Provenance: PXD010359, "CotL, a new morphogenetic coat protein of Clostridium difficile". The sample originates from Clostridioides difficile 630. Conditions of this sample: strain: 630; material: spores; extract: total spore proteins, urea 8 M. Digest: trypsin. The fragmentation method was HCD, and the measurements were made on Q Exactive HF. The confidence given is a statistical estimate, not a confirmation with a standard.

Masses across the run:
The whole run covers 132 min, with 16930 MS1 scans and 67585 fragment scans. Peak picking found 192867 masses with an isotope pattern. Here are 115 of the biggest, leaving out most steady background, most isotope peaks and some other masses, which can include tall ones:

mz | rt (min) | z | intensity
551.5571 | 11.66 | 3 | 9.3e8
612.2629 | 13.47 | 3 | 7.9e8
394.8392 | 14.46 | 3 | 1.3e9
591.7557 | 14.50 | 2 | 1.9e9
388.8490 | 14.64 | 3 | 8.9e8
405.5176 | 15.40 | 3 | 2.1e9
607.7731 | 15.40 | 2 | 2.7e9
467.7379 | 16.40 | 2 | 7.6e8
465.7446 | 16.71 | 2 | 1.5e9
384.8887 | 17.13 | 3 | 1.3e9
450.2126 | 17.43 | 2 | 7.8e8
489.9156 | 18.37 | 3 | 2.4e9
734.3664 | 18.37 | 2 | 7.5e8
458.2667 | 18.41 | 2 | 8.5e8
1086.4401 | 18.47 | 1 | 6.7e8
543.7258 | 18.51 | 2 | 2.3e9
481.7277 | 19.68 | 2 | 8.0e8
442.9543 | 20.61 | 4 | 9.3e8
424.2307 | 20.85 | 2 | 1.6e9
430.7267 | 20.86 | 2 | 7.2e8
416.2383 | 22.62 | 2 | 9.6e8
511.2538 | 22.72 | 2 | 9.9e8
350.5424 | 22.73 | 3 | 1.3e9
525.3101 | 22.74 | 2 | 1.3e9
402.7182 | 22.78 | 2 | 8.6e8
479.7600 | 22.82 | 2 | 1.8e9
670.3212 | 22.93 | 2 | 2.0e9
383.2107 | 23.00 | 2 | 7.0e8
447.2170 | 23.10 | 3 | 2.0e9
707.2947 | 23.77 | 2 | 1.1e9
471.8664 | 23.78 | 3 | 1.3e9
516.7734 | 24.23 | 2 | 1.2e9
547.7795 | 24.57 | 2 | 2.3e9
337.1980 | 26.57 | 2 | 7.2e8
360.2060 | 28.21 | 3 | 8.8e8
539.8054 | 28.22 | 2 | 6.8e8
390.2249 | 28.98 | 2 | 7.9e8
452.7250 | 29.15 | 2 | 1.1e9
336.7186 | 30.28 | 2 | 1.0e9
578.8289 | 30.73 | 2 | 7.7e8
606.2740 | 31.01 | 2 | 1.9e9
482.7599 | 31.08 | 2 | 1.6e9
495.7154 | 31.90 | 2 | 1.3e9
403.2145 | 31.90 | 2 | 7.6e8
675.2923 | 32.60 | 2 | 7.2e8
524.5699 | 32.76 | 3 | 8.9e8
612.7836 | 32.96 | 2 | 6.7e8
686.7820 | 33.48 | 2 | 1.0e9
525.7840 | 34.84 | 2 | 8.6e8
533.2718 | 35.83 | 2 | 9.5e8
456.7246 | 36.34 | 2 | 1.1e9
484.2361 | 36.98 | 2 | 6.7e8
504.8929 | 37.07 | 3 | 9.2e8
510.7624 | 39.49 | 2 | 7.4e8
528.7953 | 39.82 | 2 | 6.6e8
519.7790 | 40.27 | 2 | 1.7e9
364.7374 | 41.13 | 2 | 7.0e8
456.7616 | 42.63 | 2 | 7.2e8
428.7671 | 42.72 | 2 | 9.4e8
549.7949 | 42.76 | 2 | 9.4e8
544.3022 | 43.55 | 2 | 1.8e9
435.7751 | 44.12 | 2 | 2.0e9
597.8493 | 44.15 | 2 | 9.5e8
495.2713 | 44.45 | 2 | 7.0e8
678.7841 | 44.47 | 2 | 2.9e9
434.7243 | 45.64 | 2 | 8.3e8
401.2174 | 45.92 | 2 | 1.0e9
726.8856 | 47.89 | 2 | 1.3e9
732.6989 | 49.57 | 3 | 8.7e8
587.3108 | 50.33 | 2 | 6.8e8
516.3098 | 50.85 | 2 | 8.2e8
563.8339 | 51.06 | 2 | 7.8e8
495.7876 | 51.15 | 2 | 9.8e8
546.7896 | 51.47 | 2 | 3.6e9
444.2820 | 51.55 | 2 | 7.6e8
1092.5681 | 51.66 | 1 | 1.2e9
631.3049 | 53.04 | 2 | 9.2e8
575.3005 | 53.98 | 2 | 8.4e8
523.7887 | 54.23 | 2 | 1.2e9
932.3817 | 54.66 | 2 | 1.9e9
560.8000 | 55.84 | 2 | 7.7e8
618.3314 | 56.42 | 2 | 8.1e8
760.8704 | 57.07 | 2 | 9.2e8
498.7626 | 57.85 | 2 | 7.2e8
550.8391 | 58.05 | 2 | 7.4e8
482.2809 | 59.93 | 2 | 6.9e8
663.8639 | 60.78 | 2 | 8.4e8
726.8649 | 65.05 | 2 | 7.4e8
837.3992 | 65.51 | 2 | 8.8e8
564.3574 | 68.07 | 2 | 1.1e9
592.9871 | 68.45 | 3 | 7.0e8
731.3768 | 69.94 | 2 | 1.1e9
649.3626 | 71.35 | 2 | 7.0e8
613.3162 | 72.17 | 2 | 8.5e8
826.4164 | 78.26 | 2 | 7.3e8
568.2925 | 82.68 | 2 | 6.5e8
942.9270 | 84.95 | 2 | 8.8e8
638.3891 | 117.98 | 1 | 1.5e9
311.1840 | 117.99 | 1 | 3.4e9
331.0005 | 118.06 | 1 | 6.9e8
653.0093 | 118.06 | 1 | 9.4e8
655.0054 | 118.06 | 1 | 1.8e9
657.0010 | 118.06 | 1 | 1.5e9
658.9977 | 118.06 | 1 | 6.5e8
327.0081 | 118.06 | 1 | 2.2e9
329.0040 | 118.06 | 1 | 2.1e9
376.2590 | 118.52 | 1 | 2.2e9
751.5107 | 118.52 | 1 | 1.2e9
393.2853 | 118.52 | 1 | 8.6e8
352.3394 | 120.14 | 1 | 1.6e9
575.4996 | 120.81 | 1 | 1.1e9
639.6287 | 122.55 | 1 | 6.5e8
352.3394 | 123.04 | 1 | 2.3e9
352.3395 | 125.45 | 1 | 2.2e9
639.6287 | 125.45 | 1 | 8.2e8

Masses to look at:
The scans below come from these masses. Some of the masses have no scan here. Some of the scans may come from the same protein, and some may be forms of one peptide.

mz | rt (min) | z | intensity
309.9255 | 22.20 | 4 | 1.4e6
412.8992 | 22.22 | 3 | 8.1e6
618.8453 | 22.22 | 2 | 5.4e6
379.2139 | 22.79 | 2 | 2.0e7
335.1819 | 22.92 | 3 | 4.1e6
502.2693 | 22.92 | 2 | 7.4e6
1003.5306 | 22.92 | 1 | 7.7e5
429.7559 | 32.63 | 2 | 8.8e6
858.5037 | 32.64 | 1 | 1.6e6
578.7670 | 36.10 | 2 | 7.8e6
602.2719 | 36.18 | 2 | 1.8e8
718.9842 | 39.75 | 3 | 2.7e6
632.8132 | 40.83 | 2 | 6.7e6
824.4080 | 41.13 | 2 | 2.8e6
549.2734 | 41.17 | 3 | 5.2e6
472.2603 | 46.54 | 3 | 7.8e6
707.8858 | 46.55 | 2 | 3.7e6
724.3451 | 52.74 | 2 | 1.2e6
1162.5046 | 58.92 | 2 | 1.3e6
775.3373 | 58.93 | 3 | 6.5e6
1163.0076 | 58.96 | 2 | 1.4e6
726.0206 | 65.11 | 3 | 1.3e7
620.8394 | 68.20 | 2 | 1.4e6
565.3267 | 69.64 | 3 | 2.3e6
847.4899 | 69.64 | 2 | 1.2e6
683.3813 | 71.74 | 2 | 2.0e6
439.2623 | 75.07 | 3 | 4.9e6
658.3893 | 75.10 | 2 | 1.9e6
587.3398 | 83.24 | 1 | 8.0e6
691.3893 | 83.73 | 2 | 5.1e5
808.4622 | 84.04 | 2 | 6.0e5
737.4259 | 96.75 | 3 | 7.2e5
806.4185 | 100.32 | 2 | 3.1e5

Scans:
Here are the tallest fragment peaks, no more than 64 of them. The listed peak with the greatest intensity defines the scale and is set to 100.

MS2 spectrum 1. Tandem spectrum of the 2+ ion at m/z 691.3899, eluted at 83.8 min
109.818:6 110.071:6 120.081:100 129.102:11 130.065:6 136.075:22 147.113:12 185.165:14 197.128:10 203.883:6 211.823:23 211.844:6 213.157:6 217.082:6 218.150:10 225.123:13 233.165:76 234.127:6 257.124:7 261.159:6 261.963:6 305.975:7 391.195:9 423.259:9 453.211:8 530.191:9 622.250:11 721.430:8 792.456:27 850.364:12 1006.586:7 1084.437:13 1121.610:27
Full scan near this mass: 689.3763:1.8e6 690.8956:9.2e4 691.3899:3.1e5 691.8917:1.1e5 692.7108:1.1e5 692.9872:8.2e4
Candidate peptides:
1. FIDTIAANIYLK, high, 90%
Source protein: Lon protease (lon, Q180E4)
Peak assignments: imm F (120.081), a2 (233.165), y7 (792.456), y10 (1121.610), imm Y (136.075), y1 (147.113), y1-H2O (129.102), internal NIY (391.195), y3 (423.259), y6 (721.430), internal AAN (257.124), y9 (1006.586), b2 (261.159), internal DT (217.082)

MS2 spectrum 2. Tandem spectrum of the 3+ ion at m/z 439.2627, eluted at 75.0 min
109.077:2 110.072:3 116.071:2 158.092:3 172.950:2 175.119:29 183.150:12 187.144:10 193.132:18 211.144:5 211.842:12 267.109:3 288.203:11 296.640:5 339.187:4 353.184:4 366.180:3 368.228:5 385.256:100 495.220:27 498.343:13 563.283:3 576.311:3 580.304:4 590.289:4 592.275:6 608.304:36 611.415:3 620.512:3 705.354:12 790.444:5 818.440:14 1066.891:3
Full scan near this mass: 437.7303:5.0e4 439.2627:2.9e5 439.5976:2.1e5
Candidate peptides:
1. IDHELPLIPLR, very high, 99%
Source protein: Lon protease (lon, Q180E4)
Peak assignments: y3 (385.256), b5 (608.304), y1 (175.119), b4 (495.220), y3^2+ (193.132), b7 (818.440), y4 (498.343), internal LP-CO (183.150), b6 (705.354), y2 (288.203), y3-NH3 (368.228), a7 (790.444), internal LP (211.144), b5-H2O (590.289), b6^2+ (353.184), b3 (366.180), internal HE (267.109), y1-NH3 (158.092), imm H (110.072)

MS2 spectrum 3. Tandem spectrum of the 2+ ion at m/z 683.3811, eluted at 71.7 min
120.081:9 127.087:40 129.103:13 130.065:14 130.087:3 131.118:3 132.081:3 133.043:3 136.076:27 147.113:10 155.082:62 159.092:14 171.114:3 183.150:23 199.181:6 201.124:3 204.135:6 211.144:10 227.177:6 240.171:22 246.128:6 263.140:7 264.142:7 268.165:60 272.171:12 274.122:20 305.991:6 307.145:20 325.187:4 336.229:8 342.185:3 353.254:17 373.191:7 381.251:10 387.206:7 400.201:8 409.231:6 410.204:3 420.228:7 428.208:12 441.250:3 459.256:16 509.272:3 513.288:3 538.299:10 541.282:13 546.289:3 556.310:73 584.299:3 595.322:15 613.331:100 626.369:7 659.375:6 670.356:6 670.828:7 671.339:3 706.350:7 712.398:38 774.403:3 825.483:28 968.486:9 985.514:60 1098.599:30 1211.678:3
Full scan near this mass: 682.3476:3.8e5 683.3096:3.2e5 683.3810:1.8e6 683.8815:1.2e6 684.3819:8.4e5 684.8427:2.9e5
Candidate peptides:
1. GPIIC[+57.0215]LVGPPGTGK, very high, 99%
Source protein: Lon protease (lon, Q180E4)
Peak assignments: y7 (613.331), y6 (556.310), b2 (155.082), b3 (268.165), y10 (985.514), a2 (127.087), y8 (712.398), y11 (1098.599), y9 (825.483), internal PI-CO (183.150), a3 (240.171), internal IC[+57.0215] (274.122), a4 (353.254), y5 (459.256), y7-H2O (595.322), b5 (541.282), y1-H2O (129.103), internal PI (211.144), y1 (147.113), y6-H2O (538.299), b4 (381.251), y10-NH3 (968.486), internal IIC[+57.0215] (387.206), internal C[+57.0215]LV (373.191), internal II-CO (199.181), internal IC[+57.0215]-CO (246.128), internal II (227.177), y2 (204.135), internal PPGTG (410.204), y12 (1211.678), y1-NH3 (130.087), a5 (513.288), imm C(cam) (133.043), y5-H2O (441.250)

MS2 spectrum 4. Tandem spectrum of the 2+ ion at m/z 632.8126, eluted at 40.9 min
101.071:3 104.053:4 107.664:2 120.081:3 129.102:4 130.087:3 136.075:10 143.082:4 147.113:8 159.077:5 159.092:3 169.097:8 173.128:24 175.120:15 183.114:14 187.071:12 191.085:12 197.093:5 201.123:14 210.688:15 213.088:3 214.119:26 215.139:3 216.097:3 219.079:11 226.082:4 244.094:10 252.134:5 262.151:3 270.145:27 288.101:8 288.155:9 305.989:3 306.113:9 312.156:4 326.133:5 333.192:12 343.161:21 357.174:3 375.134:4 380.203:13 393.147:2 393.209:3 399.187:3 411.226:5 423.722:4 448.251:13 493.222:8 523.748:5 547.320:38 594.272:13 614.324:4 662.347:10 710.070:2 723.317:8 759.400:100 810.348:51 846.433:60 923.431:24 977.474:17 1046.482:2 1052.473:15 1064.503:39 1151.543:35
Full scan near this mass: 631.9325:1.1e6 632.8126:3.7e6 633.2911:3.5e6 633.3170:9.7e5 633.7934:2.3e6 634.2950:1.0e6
Candidate peptides:
1. ISSMSPDVSVSR, very high, 99%
Source protein: Lon protease (lon, Q180E4)
Peak assignments: y7 (759.400), y8 (846.433), y10 (1064.503), y5 (547.320), y11 (1151.543), b3-H2O (270.145), a2 (173.128), y9 (977.474), y1 (175.120), b2-H2O (183.114), b2 (201.123), y4 (448.251), y7^2+ (380.203), internal SM-CO (191.085), internal SM (219.079), y6 (662.347), b3 (288.155), internal SSM (306.113), internal SSM-H2O (288.101), y10-H2O^2+ (523.748), internal PDV (312.156), y8^2+ (423.722), imm M (104.053), internal SPDV (399.187), y2 (262.151), internal PD (213.088), internal SSMS (393.147)
Probably mixed in: VNEISETC[+57.0215]WK [z=2] - y1 (147.113), b2 (214.119), y2 (333.192), b3 (343.161), y3 (493.222), y4 (594.272), y5 (723.317), y6 (810.348), y7 (923.431), y8 (1052.473)

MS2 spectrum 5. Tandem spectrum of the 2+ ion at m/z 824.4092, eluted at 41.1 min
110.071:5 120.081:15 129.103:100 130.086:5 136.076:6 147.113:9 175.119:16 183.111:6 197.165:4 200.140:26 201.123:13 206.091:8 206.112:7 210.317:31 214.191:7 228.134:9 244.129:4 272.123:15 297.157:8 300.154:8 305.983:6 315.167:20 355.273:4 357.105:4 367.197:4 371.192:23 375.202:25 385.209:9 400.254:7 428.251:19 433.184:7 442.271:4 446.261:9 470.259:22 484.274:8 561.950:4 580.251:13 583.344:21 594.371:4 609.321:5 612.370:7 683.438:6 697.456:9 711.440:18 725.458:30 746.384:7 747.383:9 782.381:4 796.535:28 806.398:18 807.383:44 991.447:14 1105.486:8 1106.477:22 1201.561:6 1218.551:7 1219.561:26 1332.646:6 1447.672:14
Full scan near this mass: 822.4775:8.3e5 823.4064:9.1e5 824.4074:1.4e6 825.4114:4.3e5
Candidate peptides:
1. AKDILDEDHYGLEK at M+2, very high, 99%
Source protein: Lon protease (lon, Q180E4)
Peak assignments: y1-H2O (129.103), b2 (200.140), b3 (315.167), b4 (428.251), y1 (147.113), y6 isotope (747.383), y4 (446.261), y9 (1105.486), b3-H2O (297.157), y6 (746.384), a4 (400.254), imm Y (136.076), b2-NH3 (183.111), y5 (609.321), y1-NH3 (130.086), imm H (110.071)

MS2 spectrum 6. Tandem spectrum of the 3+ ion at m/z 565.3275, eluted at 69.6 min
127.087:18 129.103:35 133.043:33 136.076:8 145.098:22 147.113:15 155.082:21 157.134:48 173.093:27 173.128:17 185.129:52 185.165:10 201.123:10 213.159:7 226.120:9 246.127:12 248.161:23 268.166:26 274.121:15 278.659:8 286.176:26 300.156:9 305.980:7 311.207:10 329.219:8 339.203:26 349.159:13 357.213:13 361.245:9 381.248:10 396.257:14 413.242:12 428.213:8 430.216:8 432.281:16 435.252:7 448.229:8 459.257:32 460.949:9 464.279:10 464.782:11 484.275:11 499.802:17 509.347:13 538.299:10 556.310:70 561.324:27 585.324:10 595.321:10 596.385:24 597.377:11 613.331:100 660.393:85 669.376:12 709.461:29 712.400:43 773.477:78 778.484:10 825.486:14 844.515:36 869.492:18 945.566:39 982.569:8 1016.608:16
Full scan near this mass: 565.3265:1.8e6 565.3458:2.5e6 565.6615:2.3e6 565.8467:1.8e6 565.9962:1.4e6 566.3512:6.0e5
Against scan 3, this peptide measures about 328.21 Da heavier. Recurring here: that scan's y1, y5, y6, y7, y8 and y9. Moved by the same mass: scan 3's b4 to 709.461 (b7 here), b5 to 869.492 (b8 here).
Candidate peptides:
1. SLKGPIIC[+57.0215]LVGPPGTGK, very high, 99%
Source protein: Lon protease (lon, Q180E4)
Peak assignments: y7 (613.331), y6 (556.310), y8 (712.400), y1-H2O (129.103), imm C(cam) (133.043), y5 (459.257), b7 (709.461), y4-NH3^2+ (173.093), b11-NH3^2+ (561.324), internal GPI (268.166), b8 (869.492), a2 (173.128), y1 (147.113), y9 (825.486), y9^2+ (413.242), y6-H2O (538.299), b2 (201.123), y7-H2O (595.321), b3-H2O (311.207), internal GPII (381.248), b3 (329.219), internal C[+57.0215]LVG (430.216), y6^2+ (278.659), b9 (982.569), b8^2+ (435.252)
Probably mixed in: LATAIVEAITK [z=2] - b2 (185.129), y2 (248.161), b3 (286.176), b4 (357.213), y3 (361.245), y4 (432.281), y6 (660.393), y7 (773.477), y8 (844.515), y9 (945.566)

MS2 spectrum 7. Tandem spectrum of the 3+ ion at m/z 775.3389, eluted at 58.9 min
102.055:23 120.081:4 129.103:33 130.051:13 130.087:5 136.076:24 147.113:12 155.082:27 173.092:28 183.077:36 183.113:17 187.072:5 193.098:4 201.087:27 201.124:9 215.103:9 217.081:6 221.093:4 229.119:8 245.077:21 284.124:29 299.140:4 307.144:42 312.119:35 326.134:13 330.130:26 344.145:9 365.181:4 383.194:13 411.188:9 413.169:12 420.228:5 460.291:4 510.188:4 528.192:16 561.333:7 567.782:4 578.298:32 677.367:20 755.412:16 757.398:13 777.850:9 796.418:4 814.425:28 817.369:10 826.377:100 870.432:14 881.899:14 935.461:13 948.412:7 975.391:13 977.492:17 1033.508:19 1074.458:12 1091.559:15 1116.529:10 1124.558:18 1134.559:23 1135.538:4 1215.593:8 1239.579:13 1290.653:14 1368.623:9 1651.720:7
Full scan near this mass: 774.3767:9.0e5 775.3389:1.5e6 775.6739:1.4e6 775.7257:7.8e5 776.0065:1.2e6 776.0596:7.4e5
Candidate peptides:
1. EAEVDEPGEEDFYHVGTIC[+57.0215]K, very high, 99%
Source protein: Lon protease (lon, Q180E4)
Peak assignments: y14^2+ (826.377), y2 (307.144), b2-H2O (183.077), b3-H2O (312.119), y1-H2O (129.103), y5 (578.298), internal EPG (284.124), a2 (173.092), y7 (814.425), b2 (201.087), internal PG (155.082), b3 (330.130), imm Y (136.076), a1 (102.055), internal DE (245.077), y6 (677.367), y9 (1124.558), y8 (977.492), internal PGEED (528.192), y15-H2O^2+ (881.899), internal EVD-H2O (326.134), y10 (1239.579), y1 (147.113), internal EPGE (413.169), y14-H2O^2+ (817.369), y13^2+ (777.850), internal EV-CO (201.124), internal EVD (344.145), internal VD (215.103), y11 (1368.623), b4-H2O (411.188), internal EV (229.119), y16^2+ (948.412), internal DE-CO (217.081), internal GE (187.072), y3 (420.228), y1-NH3 (130.087), imm F (120.081), y7-H2O (796.418)

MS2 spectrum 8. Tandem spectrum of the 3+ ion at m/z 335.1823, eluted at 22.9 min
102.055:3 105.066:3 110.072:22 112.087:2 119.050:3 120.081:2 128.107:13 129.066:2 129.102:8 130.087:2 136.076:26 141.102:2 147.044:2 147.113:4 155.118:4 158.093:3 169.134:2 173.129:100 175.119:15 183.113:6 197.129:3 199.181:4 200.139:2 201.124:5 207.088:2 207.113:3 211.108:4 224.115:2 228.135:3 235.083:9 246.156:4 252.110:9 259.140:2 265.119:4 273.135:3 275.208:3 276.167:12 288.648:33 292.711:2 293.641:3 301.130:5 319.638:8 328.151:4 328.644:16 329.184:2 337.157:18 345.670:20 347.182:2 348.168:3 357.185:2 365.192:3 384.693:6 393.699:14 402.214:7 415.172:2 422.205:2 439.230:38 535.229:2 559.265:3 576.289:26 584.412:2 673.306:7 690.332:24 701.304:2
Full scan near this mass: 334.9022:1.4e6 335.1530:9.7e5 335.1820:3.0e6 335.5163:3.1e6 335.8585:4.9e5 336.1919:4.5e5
Candidate peptides:
1. SIINHYTR, very high, 99%
Source protein: Lon protease (lon, Q180E4)
Peak assignments: a2 (173.129), y3 (439.230), y4^2+ (288.648), y4 (576.289), imm Y (136.076), y5 (690.332), imm H (110.072), y5^2+ (345.670), y5-NH3^2+ (337.157), y1 (175.119), y6-NH3^2+ (393.699), y2 (276.167), internal NH (252.110), y6^2+ (402.214), y5-NH3 (673.306), b2-H2O (183.113), b2 (201.124), internal HY (301.130), internal YT (265.119), y1-NH3 (158.093), internal INH (365.192), y4-NH3 (559.265), internal HY-CO (273.135), internal IN (228.135), y2-NH3 (259.140), internal NHY (415.172), imm R-NH3 (112.087), internal IN-CO (200.139), internal NH-CO (224.115), y3-NH3 (422.205)

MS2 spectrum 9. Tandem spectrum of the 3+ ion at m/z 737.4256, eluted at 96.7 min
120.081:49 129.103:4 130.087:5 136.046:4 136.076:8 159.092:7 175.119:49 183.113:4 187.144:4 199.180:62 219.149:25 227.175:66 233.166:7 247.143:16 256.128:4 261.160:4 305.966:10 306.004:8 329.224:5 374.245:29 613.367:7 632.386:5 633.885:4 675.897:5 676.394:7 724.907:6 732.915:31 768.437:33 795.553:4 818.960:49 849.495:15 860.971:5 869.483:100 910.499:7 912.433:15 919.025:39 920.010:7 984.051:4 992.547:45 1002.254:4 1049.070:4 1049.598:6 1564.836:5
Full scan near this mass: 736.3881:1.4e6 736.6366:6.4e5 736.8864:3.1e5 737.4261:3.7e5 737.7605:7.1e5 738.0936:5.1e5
Candidate peptides:
1. ILFVTTANSLGNIPRPLLDR, very high, 99%
Source protein: Lon protease (lon, Q180E4)
Peak assignments: y16^2+ (869.483), b2 (227.175), a2 (199.180), y1 (175.119), imm F (120.081), y15^2+ (818.960), y18^2+ (992.547), y17^2+ (919.025), y14^2+ (768.437), y13^2+ (732.915), b3 (374.245), internal FV-CO (219.149), internal FV (247.143), y7-NH3 (849.495), internal LF-CO (233.166), y17-NH3^2+ (910.499), y12^2+ isotope (676.394), y5 (613.367), y16-NH3^2+ (860.971), y12^2+ (675.897), y11^2+ (632.386), y18-NH3^2+ (984.051), internal LF (261.160)

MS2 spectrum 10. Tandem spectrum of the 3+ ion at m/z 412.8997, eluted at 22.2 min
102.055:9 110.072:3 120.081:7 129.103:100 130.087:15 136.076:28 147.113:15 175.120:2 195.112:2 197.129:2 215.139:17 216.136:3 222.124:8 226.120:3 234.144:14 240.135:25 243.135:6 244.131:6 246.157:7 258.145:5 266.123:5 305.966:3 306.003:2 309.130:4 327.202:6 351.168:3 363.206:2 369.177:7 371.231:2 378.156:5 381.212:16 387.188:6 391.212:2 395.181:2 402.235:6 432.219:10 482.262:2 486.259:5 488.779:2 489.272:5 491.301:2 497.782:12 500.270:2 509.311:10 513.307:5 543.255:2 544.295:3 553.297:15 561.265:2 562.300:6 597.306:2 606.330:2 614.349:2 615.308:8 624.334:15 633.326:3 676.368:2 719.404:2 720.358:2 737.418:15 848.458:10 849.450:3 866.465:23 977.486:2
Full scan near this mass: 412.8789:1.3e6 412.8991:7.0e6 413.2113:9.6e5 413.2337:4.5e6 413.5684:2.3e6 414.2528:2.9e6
Candidate peptides:
1. IEKEIDKFSK, very high, 99%
Source protein: Lon protease (lon, Q180E4)
Peak assignments: y1-H2O (129.103), internal EK-H2O (240.135), y7 (866.465), a2 (215.139), y3 (381.212), y1-NH3 (130.087), y1 (147.113), y5 (624.334), y9-H2O^2+ (553.297), y6 (737.418), y2 (234.144), y8^2+ (497.782), y4 (509.311), y7-H2O (848.458), imm E (102.055), imm F (120.081), y4-H2O^2+ (246.157), internal EKE-H2O (369.177), b2 (243.135), internal DK (244.131), internal EKE (387.188), y9^2+ (562.300), y8-NH3^2+ (489.272), internal KEID (486.259), internal EK (258.145), y2-H2O (216.136), y7-NH3 (849.450), y4-H2O (491.301), b4 (500.270), y6-H2O (719.404), b3 (371.231), y5-H2O (606.330), b4-H2O (482.262), y3-H2O (363.206), y8-H2O^2+ (488.779)

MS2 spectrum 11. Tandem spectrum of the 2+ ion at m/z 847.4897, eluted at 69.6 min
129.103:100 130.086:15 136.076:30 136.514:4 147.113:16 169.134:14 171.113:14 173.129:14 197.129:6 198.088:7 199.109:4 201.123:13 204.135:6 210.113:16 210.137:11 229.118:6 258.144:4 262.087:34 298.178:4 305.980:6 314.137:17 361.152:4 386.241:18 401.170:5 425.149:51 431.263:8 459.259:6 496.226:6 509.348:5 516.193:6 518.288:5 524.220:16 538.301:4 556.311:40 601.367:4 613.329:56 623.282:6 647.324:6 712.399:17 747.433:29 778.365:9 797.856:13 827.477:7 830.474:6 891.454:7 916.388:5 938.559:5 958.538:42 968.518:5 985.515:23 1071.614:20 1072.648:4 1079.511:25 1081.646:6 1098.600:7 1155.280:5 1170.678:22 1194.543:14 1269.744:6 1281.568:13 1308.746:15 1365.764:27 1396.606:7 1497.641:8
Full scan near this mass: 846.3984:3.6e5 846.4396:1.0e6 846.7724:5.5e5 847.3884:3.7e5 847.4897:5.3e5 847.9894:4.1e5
Same neutral mass as scan 6, at another charge and at about the same time. Recurring here: that scan's b2, y1, y5, y6, y7 and y8.
Candidate peptides:
1. SLKGPIIC[+57.0215]LVGPPGTGK, very high, 99%
Source protein: Lon protease (lon, Q180E4)
Peak assignments: y1-H2O (129.103), y7 (613.329), y6 (556.311), y15^2+ (747.433), y14 (1365.764), y10 (985.515), b4 (386.241), y8 (712.399), y1 (147.113), y1-NH3 (130.086), y13 (1308.746), a2 (173.129), b2 (201.123), y11 (1098.600), y2 (204.135), b10 (1081.646), y5 (459.259), y6-H2O (538.301)
Probably mixed in: M[+15.9949]NYVVLGASAAGINAVK [z=2] - b2 (262.087), b3 (425.149), y4 (431.263), b4 (524.220), y6 (601.367), y9 (830.474), y11 (958.538), y12 (1071.614)

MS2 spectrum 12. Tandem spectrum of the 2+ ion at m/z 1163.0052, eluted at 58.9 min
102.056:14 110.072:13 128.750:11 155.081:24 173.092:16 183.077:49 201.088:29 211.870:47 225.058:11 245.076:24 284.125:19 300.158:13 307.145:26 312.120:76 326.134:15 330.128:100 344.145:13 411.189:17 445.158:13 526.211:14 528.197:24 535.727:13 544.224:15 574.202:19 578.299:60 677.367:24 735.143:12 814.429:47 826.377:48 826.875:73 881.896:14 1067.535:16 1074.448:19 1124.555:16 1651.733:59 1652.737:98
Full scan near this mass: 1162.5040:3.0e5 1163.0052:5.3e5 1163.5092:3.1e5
Candidate peptides:
1. EAEVDEPGEEDFYHVGTIC[+57.0215]K at M+1, high, 90%
Source protein: Lon protease (lon, Q180E4)
Peak assignments: b3 (330.128), y14 isotope (1652.737), b3-H2O (312.120), y14^2+ isotope (826.875), y5 (578.299), y14 (1651.733), b2-H2O (183.077), y14^2+ (826.377), y7 (814.429), b2 (201.088), y2 (307.145), internal PGEED (528.197), internal DE (245.076), internal PG (155.081), y6 (677.367), internal EPG (284.125), b4-H2O (411.189), y9 (1124.555), a2 (173.092), b5 (544.224), internal EVD-H2O (326.134), a1 (102.056), b5-H2O (526.211), y15-H2O^2+ (881.896), internal AEV (300.158), internal EVD (344.145), imm H (110.072)

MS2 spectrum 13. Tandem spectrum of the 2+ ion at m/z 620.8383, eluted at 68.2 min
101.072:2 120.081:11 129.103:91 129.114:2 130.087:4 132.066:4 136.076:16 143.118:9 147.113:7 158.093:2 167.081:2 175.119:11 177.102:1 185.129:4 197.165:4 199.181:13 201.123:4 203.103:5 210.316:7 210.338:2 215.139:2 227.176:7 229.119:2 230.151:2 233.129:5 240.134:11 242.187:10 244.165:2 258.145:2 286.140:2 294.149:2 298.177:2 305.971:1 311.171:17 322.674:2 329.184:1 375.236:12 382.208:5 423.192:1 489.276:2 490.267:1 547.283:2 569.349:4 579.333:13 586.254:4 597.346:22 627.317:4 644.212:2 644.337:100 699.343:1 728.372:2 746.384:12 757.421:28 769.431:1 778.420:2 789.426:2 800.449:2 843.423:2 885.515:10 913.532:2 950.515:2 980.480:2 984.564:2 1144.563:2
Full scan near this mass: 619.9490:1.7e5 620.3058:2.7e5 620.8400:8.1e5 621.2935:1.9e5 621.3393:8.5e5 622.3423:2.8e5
Candidate peptides:
1. [-17.0265]-QMIKLPGDTVR, very high, 99%
Source protein: Lon protease (lon, Q180E4)
Peak assignments: y6 (644.337), y7 (757.421), b5 (597.346), b5-H2O (579.333), y3 (375.236), y1 (175.119), internal IK (242.187), y8 (885.515), internal TV (201.123), a5 (569.349), y6-NH3 (627.317), y6^2+ (322.674), imm R (129.114), y5 (547.283), imm Q (101.072), y1-NH3 (158.093), y4 (490.267)

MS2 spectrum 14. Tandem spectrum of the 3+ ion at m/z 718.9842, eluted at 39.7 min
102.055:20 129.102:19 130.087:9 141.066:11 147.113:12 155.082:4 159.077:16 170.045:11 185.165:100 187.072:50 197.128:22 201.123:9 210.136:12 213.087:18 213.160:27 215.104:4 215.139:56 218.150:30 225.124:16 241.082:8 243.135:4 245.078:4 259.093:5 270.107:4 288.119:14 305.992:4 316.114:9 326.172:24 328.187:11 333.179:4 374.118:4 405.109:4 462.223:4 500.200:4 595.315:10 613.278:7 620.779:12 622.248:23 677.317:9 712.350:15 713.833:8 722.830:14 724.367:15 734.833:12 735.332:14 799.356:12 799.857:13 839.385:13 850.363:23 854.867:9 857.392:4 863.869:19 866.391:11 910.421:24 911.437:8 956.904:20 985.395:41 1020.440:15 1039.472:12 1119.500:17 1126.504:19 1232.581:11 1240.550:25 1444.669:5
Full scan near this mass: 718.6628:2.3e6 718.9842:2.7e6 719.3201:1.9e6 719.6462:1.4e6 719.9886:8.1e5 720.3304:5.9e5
Candidate peptides:
1. ELGEEEDINSEADEYREK, very high, 99%
Source protein: Lon protease (lon, Q180E4)
Peak assignments: a2 (215.139), y10 (1240.550), y7 (910.421), a1 (102.055), y16^2+ (956.904), y1-H2O (129.102), y14^2+ (863.869), y9 (1126.504), b2-H2O (225.124), y5 (724.367), internal SEA (288.119), y12^2+ isotope (735.332), y13^2+ isotope (799.857), y6 (839.385), y1 (147.113), y12^2+ (734.833), y10^2+ (620.779), y13^2+ (799.356), y8 (1039.472), y4 (595.315), internal GEE (316.114), y11^2+ (677.317), y14-H2O^2+ (854.867), y1-NH3 (130.087), internal SEA-H2O (270.107), b2 (243.135), internal EED (374.118)

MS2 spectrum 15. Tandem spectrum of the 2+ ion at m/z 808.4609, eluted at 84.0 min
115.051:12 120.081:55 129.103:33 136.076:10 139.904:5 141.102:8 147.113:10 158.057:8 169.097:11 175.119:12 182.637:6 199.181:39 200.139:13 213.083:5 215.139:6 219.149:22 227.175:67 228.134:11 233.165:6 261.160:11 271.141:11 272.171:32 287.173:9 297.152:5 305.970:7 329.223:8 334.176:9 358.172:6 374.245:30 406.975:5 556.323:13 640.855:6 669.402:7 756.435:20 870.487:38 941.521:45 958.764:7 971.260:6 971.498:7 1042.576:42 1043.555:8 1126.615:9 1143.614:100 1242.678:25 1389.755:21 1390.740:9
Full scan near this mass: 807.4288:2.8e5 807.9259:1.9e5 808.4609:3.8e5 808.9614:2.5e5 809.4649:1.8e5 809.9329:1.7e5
Compared with scan 9, the neutral mass is about 594.35 Da lighter. The peaks in common include that scan's b2, b3 and y1.
Candidate peptides:
1. ILFVTTANSLGNIPR, very high, 99%
Source protein: Lon protease (lon, Q180E4)
Peak assignments: y11 (1143.614), b2 (227.175), imm F (120.081), y9 (941.521), y10 (1042.576), a2 (199.181), y8 (870.487), y2 (272.171), b3 (374.245), y12 (1242.678), y13 (1389.755), y7 (756.435), internal NI-CO (200.139), y5 (556.323), y1 (175.119), internal LF (261.160), internal NI (228.134), y6 (669.402), internal LF-CO (233.165)

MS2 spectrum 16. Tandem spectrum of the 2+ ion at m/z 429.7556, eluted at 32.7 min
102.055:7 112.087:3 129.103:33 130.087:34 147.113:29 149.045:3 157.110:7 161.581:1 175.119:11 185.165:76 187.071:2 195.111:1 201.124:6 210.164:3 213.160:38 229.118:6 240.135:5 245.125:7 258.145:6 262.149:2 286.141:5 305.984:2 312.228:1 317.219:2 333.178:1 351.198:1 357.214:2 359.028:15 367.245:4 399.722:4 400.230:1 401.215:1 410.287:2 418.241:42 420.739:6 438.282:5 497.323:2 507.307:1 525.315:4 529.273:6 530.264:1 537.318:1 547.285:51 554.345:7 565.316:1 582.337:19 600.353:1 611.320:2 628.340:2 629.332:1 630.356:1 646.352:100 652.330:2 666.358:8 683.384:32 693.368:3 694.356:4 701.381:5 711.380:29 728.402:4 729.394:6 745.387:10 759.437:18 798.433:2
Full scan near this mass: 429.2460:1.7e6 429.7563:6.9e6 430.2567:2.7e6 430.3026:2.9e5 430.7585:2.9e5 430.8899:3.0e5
Candidate peptides:
1. VLVEGVSR, very high, 99%
Source protein: Lon protease (lon, Q180E4)
Peak assignments: y6 (646.352), a2 (185.165), y5 (547.285), y4 (418.241), b2 (213.160), y7 (759.437), y1 (175.119), imm E (102.055), y1-H2O (157.110), y2-NH3 (245.125), y5-H2O (529.273), internal VE-CO (201.124), internal VE (229.118), internal VEG (286.141), imm R-NH3 (112.087), y2 (262.149), internal EG (187.071), y6-H2O (628.340), y6-NH3 (629.332), b3 (312.228), y4-H2O (400.230), y4-NH3 (401.215)

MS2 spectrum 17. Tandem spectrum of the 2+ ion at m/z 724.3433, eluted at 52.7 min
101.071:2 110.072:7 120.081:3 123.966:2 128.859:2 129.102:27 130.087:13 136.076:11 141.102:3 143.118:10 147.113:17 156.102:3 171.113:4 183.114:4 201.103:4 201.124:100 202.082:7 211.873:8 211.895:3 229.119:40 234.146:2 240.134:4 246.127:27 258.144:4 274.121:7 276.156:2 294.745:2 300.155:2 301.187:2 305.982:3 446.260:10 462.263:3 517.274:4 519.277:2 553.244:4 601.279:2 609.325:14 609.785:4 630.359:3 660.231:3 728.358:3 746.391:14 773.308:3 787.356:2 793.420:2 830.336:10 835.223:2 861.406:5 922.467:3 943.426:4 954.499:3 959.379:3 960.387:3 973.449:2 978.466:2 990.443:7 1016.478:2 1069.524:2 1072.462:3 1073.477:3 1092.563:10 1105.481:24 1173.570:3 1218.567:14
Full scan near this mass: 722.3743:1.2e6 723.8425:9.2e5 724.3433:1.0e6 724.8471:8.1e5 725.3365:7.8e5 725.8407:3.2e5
Candidate peptides:
1. DILDEDHYGLEK at M+1, very high, 99%
Source protein: Lon protease (lon, Q180E4)
Peak assignments: a2 (201.124), b2 (229.119), y1-H2O (129.102), y9 (1105.481), y1 (147.113), y10 (1218.567), y5 (609.325), y6 (746.391), y1-NH3 (130.087), imm Y (136.076), y4 (446.260), internal GL-CO (143.118), imm H (110.072), y7 (861.406), y9^2+ (553.244), y2-H2O (258.144), y10^2+ (609.785), internal GL (171.113), y2 (276.156), y10-NH3^2+ (601.279), internal GLE (300.155)

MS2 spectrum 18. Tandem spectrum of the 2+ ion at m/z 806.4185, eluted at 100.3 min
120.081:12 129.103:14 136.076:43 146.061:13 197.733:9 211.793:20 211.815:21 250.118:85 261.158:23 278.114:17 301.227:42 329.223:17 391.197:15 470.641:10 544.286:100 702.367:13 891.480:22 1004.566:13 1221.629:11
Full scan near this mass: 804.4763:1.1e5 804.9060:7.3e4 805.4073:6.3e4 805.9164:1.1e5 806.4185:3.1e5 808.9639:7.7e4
Candidate peptides:
1. NYLDTIFSLPWNK at M+1, very high, 99%
Source protein: Lon protease (lon, Q180E4)
Peak assignments: y4 (544.286), a2 (250.118), imm Y (136.076), y2 (261.158), y7 (891.480), b2 (278.114), b3 (391.197), y1-H2O (129.103), y8 (1004.566), imm F (120.081)

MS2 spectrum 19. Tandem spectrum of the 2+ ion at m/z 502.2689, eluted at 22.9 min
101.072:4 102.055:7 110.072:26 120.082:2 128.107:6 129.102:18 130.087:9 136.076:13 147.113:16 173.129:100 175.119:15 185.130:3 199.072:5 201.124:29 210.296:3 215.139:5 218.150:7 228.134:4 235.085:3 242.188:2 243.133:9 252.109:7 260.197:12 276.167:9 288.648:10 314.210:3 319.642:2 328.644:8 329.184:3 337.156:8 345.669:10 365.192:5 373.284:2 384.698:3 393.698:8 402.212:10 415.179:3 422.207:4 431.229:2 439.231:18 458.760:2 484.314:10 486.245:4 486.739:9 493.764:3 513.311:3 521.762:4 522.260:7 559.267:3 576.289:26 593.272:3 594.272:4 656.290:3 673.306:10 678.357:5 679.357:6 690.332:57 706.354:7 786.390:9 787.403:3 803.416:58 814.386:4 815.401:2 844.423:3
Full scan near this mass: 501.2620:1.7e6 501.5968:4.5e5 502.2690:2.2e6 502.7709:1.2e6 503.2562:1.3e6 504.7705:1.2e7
Same neutral mass as scan 8, in a different charge state and at about the same time. The peaks in common include that scan's y1, y2, y3, y4, y4^2+, y5, y5^2+ and y6^2+.
Candidate peptides:
1. SIINHYTR, very high, 99%
Source protein: Lon protease (lon, Q180E4)
Peak assignments: a2 (173.129), y6 (803.416), y5 (690.332), b2 (201.124), y4 (576.289), imm H (110.072), y3 (439.231), y1 (175.119), imm Y (136.076), y4^2+ (288.648), y5^2+ (345.669), y6^2+ (402.212), y5-NH3 (673.306), y6-NH3 (786.390), y2 (276.167), y6-NH3^2+ (393.698), y5-NH3^2+ (337.156), internal NH (252.109), internal INH (365.192), internal IN (228.134), y3-NH3 (422.207), y4-NH3 (559.267), b3 (314.210)

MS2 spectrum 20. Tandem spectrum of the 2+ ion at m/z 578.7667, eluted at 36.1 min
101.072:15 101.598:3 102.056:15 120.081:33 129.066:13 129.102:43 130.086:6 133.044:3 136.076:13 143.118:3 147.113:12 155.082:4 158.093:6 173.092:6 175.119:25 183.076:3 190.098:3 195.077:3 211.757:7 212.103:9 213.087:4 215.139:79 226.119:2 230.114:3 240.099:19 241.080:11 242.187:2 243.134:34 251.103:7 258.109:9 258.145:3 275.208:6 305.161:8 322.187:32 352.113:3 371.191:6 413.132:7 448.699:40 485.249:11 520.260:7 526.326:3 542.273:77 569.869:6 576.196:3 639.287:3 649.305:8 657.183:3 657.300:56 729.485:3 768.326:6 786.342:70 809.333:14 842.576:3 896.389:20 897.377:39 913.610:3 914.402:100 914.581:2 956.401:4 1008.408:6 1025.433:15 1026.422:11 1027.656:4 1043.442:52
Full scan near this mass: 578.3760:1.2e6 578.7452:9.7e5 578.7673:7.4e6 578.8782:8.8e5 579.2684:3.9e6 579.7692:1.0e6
Candidate peptides:
1. IEQEDGYFR, very high, 99%
Source protein: Lon protease (lon, Q180E4)
Peak assignments: y7 (914.402), a2 (215.139), y4 (542.273), y6 (786.342), y5 (657.300), y8 (1043.442), y7-H2O^2+ (448.699), y7-NH3 (897.377), b2 (243.134), imm F (120.081), y2 (322.187), y1 (175.119), y7-H2O (896.389), internal EQ-H2O (240.099), y8-H2O (1025.433), imm Q (101.072), imm E (102.056), imm Y (136.076), y3 (485.249), y8-NH3 (1026.422), internal EQ (258.109), y2-NH3 (305.161), b3 (371.191), y6-H2O (768.326), y1-NH3 (158.093), y5-H2O (639.287), internal EQ-CO (230.114)

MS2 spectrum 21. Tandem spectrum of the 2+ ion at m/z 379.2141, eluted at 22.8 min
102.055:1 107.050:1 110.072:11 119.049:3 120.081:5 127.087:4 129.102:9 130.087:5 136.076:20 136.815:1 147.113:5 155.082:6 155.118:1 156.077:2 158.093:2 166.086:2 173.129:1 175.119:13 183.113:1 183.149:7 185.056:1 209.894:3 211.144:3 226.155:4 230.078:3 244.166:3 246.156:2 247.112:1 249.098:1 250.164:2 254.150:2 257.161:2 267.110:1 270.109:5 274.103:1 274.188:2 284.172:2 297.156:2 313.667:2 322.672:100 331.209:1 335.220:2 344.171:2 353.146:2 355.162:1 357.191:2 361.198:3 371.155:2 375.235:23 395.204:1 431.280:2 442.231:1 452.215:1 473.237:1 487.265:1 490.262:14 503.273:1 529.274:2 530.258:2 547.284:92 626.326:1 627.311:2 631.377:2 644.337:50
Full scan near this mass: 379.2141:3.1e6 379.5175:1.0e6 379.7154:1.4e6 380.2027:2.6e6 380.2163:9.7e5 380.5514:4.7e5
Compared with scan 13, this peptide measures about 483.25 Da lighter. The peaks in common include that scan's y1, y3, y4, y5, y6 and y6^2+.
Candidate peptides:
1. LPGDTVR, very high, 99%
Source protein: Lon protease (lon, Q180E4)
Peak assignments: y6^2+ (322.672), y5 (547.284), y6 (644.337), y3 (375.235), y4 (490.262), y1 (175.119), a2 (183.149), internal PG (155.082), internal PGD (270.109), internal PG-CO (127.087), b2 (211.144), y1-NH3 (158.093), y5-H2O (529.274), y5-NH3 (530.258), y2 (274.188), y6-H2O^2+ (313.667), y6-NH3 (627.311), y2-NH3 (257.161), internal PGDT (371.155), y4-NH3 (473.237), y6-H2O (626.326), internal GDT (274.103)

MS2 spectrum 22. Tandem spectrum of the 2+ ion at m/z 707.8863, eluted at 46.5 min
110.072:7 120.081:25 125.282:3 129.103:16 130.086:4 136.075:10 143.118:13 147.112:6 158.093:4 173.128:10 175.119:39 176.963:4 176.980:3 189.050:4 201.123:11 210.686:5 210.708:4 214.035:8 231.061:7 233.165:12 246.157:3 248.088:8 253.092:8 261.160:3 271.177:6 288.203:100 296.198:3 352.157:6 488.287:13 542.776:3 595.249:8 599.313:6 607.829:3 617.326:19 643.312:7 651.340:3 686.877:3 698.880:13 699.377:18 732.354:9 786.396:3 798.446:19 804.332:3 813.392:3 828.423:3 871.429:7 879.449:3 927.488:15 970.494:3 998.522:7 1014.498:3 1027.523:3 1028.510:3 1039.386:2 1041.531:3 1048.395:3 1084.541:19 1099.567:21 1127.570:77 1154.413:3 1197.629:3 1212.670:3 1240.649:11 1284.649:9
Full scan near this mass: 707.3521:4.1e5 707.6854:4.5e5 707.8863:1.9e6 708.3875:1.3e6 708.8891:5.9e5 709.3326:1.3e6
Candidate peptides:
1. ISLGGVRDEAEIR, very high, 99%
Source protein: Lon protease (lon, Q180E4)
Peak assignments: y2 (288.203), b11 (1127.570), y1 (175.119), a11 (1099.567), y5 (617.326), y10-NH3 (1084.541), b8 (798.446), prec-NH3^2+ (699.377), b9 (927.488), prec-H2O^2+ (698.880), y4 (488.287), b2 (201.123), b12 (1240.649), a2 (173.128), y12-NH3 (1284.649), y6 (732.354), y7-NH3 (871.429), b10 (998.522), y5-H2O (599.313), y2-NH3 (271.177), y1-NH3 (158.093), y9-NH3 (1027.523), y12^2+ (651.340), b3-H2O (296.198), y11^2+ (607.829), y11-NH3 (1197.629), y10-NH3^2+ (542.776), y8-NH3 (970.494)

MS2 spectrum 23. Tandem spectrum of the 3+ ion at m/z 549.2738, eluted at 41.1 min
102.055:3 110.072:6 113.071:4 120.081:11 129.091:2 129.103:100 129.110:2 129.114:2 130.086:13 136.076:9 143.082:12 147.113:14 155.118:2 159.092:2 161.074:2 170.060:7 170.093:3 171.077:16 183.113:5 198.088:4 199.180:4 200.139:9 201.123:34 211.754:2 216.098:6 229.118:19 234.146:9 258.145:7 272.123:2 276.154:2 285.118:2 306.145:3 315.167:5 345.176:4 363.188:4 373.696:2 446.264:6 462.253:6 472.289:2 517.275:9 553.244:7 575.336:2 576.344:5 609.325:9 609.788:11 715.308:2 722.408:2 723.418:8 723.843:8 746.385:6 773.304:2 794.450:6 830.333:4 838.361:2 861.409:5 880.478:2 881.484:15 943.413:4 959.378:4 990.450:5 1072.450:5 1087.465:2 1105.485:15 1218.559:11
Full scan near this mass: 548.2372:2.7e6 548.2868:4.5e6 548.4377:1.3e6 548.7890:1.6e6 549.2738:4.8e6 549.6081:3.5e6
Candidate peptides:
1. AKDILDEDHYGLEK, very high, 99%
Source protein: Lon protease (lon, Q180E4)
Peak assignments: y1-H2O (129.103), y9 (1105.485), y1 (147.113), y1-NH3 (130.086), y10 (1218.559), y10^2+ (609.788), y5 (609.325), imm Y (136.076), b2 (200.139), y12^2+ (723.843), y2-H2O (258.145), y9^2+ (553.244), y4 (446.264), y6 (746.385), imm H (110.072), b2-NH3 (183.113), b3 (315.167), y8 (990.450), y7 (861.409), imm E (102.055), y2 (276.154), y9-H2O (1087.465), y6^2+ (373.696)

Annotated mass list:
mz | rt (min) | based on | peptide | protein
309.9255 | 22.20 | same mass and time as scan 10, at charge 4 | IEKEIDKFSK | lon
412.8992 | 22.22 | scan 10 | IEKEIDKFSK | lon
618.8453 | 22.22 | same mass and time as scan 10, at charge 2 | IEKEIDKFSK | lon
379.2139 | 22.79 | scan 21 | LPGDTVR | lon
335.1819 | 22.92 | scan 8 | SIINHYTR | lon
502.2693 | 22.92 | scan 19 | SIINHYTR | lon
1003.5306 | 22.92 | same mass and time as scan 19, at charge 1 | SIINHYTR | lon
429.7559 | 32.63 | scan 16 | VLVEGVSR | lon
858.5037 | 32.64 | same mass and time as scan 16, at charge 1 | VLVEGVSR | lon
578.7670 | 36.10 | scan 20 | IEQEDGYFR | lon
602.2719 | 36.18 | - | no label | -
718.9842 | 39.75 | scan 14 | ELGEEEDINSEADEYREK | lon
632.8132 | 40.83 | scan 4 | ISSMSPDVSVSR | lon
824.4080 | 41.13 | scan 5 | AKDILDEDHYGLEK at M+2 | lon
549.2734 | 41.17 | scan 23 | AKDILDEDHYGLEK | lon
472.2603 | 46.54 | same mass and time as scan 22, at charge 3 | ISLGGVRDEAEIR | lon
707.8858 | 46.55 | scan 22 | ISLGGVRDEAEIR | lon
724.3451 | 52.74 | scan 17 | DILDEDHYGLEK at M+1 | lon
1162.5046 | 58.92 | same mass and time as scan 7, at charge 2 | EAEVDEPGEEDFYHVGTIC[+57.0215]K | lon
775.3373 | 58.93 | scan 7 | EAEVDEPGEEDFYHVGTIC[+57.0215]K | lon
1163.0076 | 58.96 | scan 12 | EAEVDEPGEEDFYHVGTIC[+57.0215]K at M+1 | lon
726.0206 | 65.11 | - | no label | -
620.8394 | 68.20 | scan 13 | [-17.0265]-QMIKLPGDTVR | lon
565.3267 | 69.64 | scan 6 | SLKGPIIC[+57.0215]LVGPPGTGK | lon
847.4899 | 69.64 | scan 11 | SLKGPIIC[+57.0215]LVGPPGTGK | lon
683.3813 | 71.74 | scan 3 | GPIIC[+57.0215]LVGPPGTGK | lon
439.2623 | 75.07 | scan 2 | IDHELPLIPLR | lon
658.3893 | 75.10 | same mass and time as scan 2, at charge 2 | IDHELPLIPLR | lon
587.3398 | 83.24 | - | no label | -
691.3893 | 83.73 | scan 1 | FIDTIAANIYLK | lon
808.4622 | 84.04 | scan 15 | ILFVTTANSLGNIPR | lon
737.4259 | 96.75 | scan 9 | ILFVTTANSLGNIPRPLLDR | lon
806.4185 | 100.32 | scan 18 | NYLDTIFSLPWNK at M+1 | lon

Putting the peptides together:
- Scans 1, 2, 3, 4, 5, 6, 7, 8, 9, 10, 11, 12, 13, 14, 15, 16, 17, 18, 19, 20, 21, 22 and 23: 19 peptides of Lon protease (lon, Q180E4). These scans cover residues 8-18, 58-77, 80-98, 104-112, 171-182, 246-263, 277-311, 322-335, 352-368, 386-398, 472-491 and 537-544 of its 787 residues.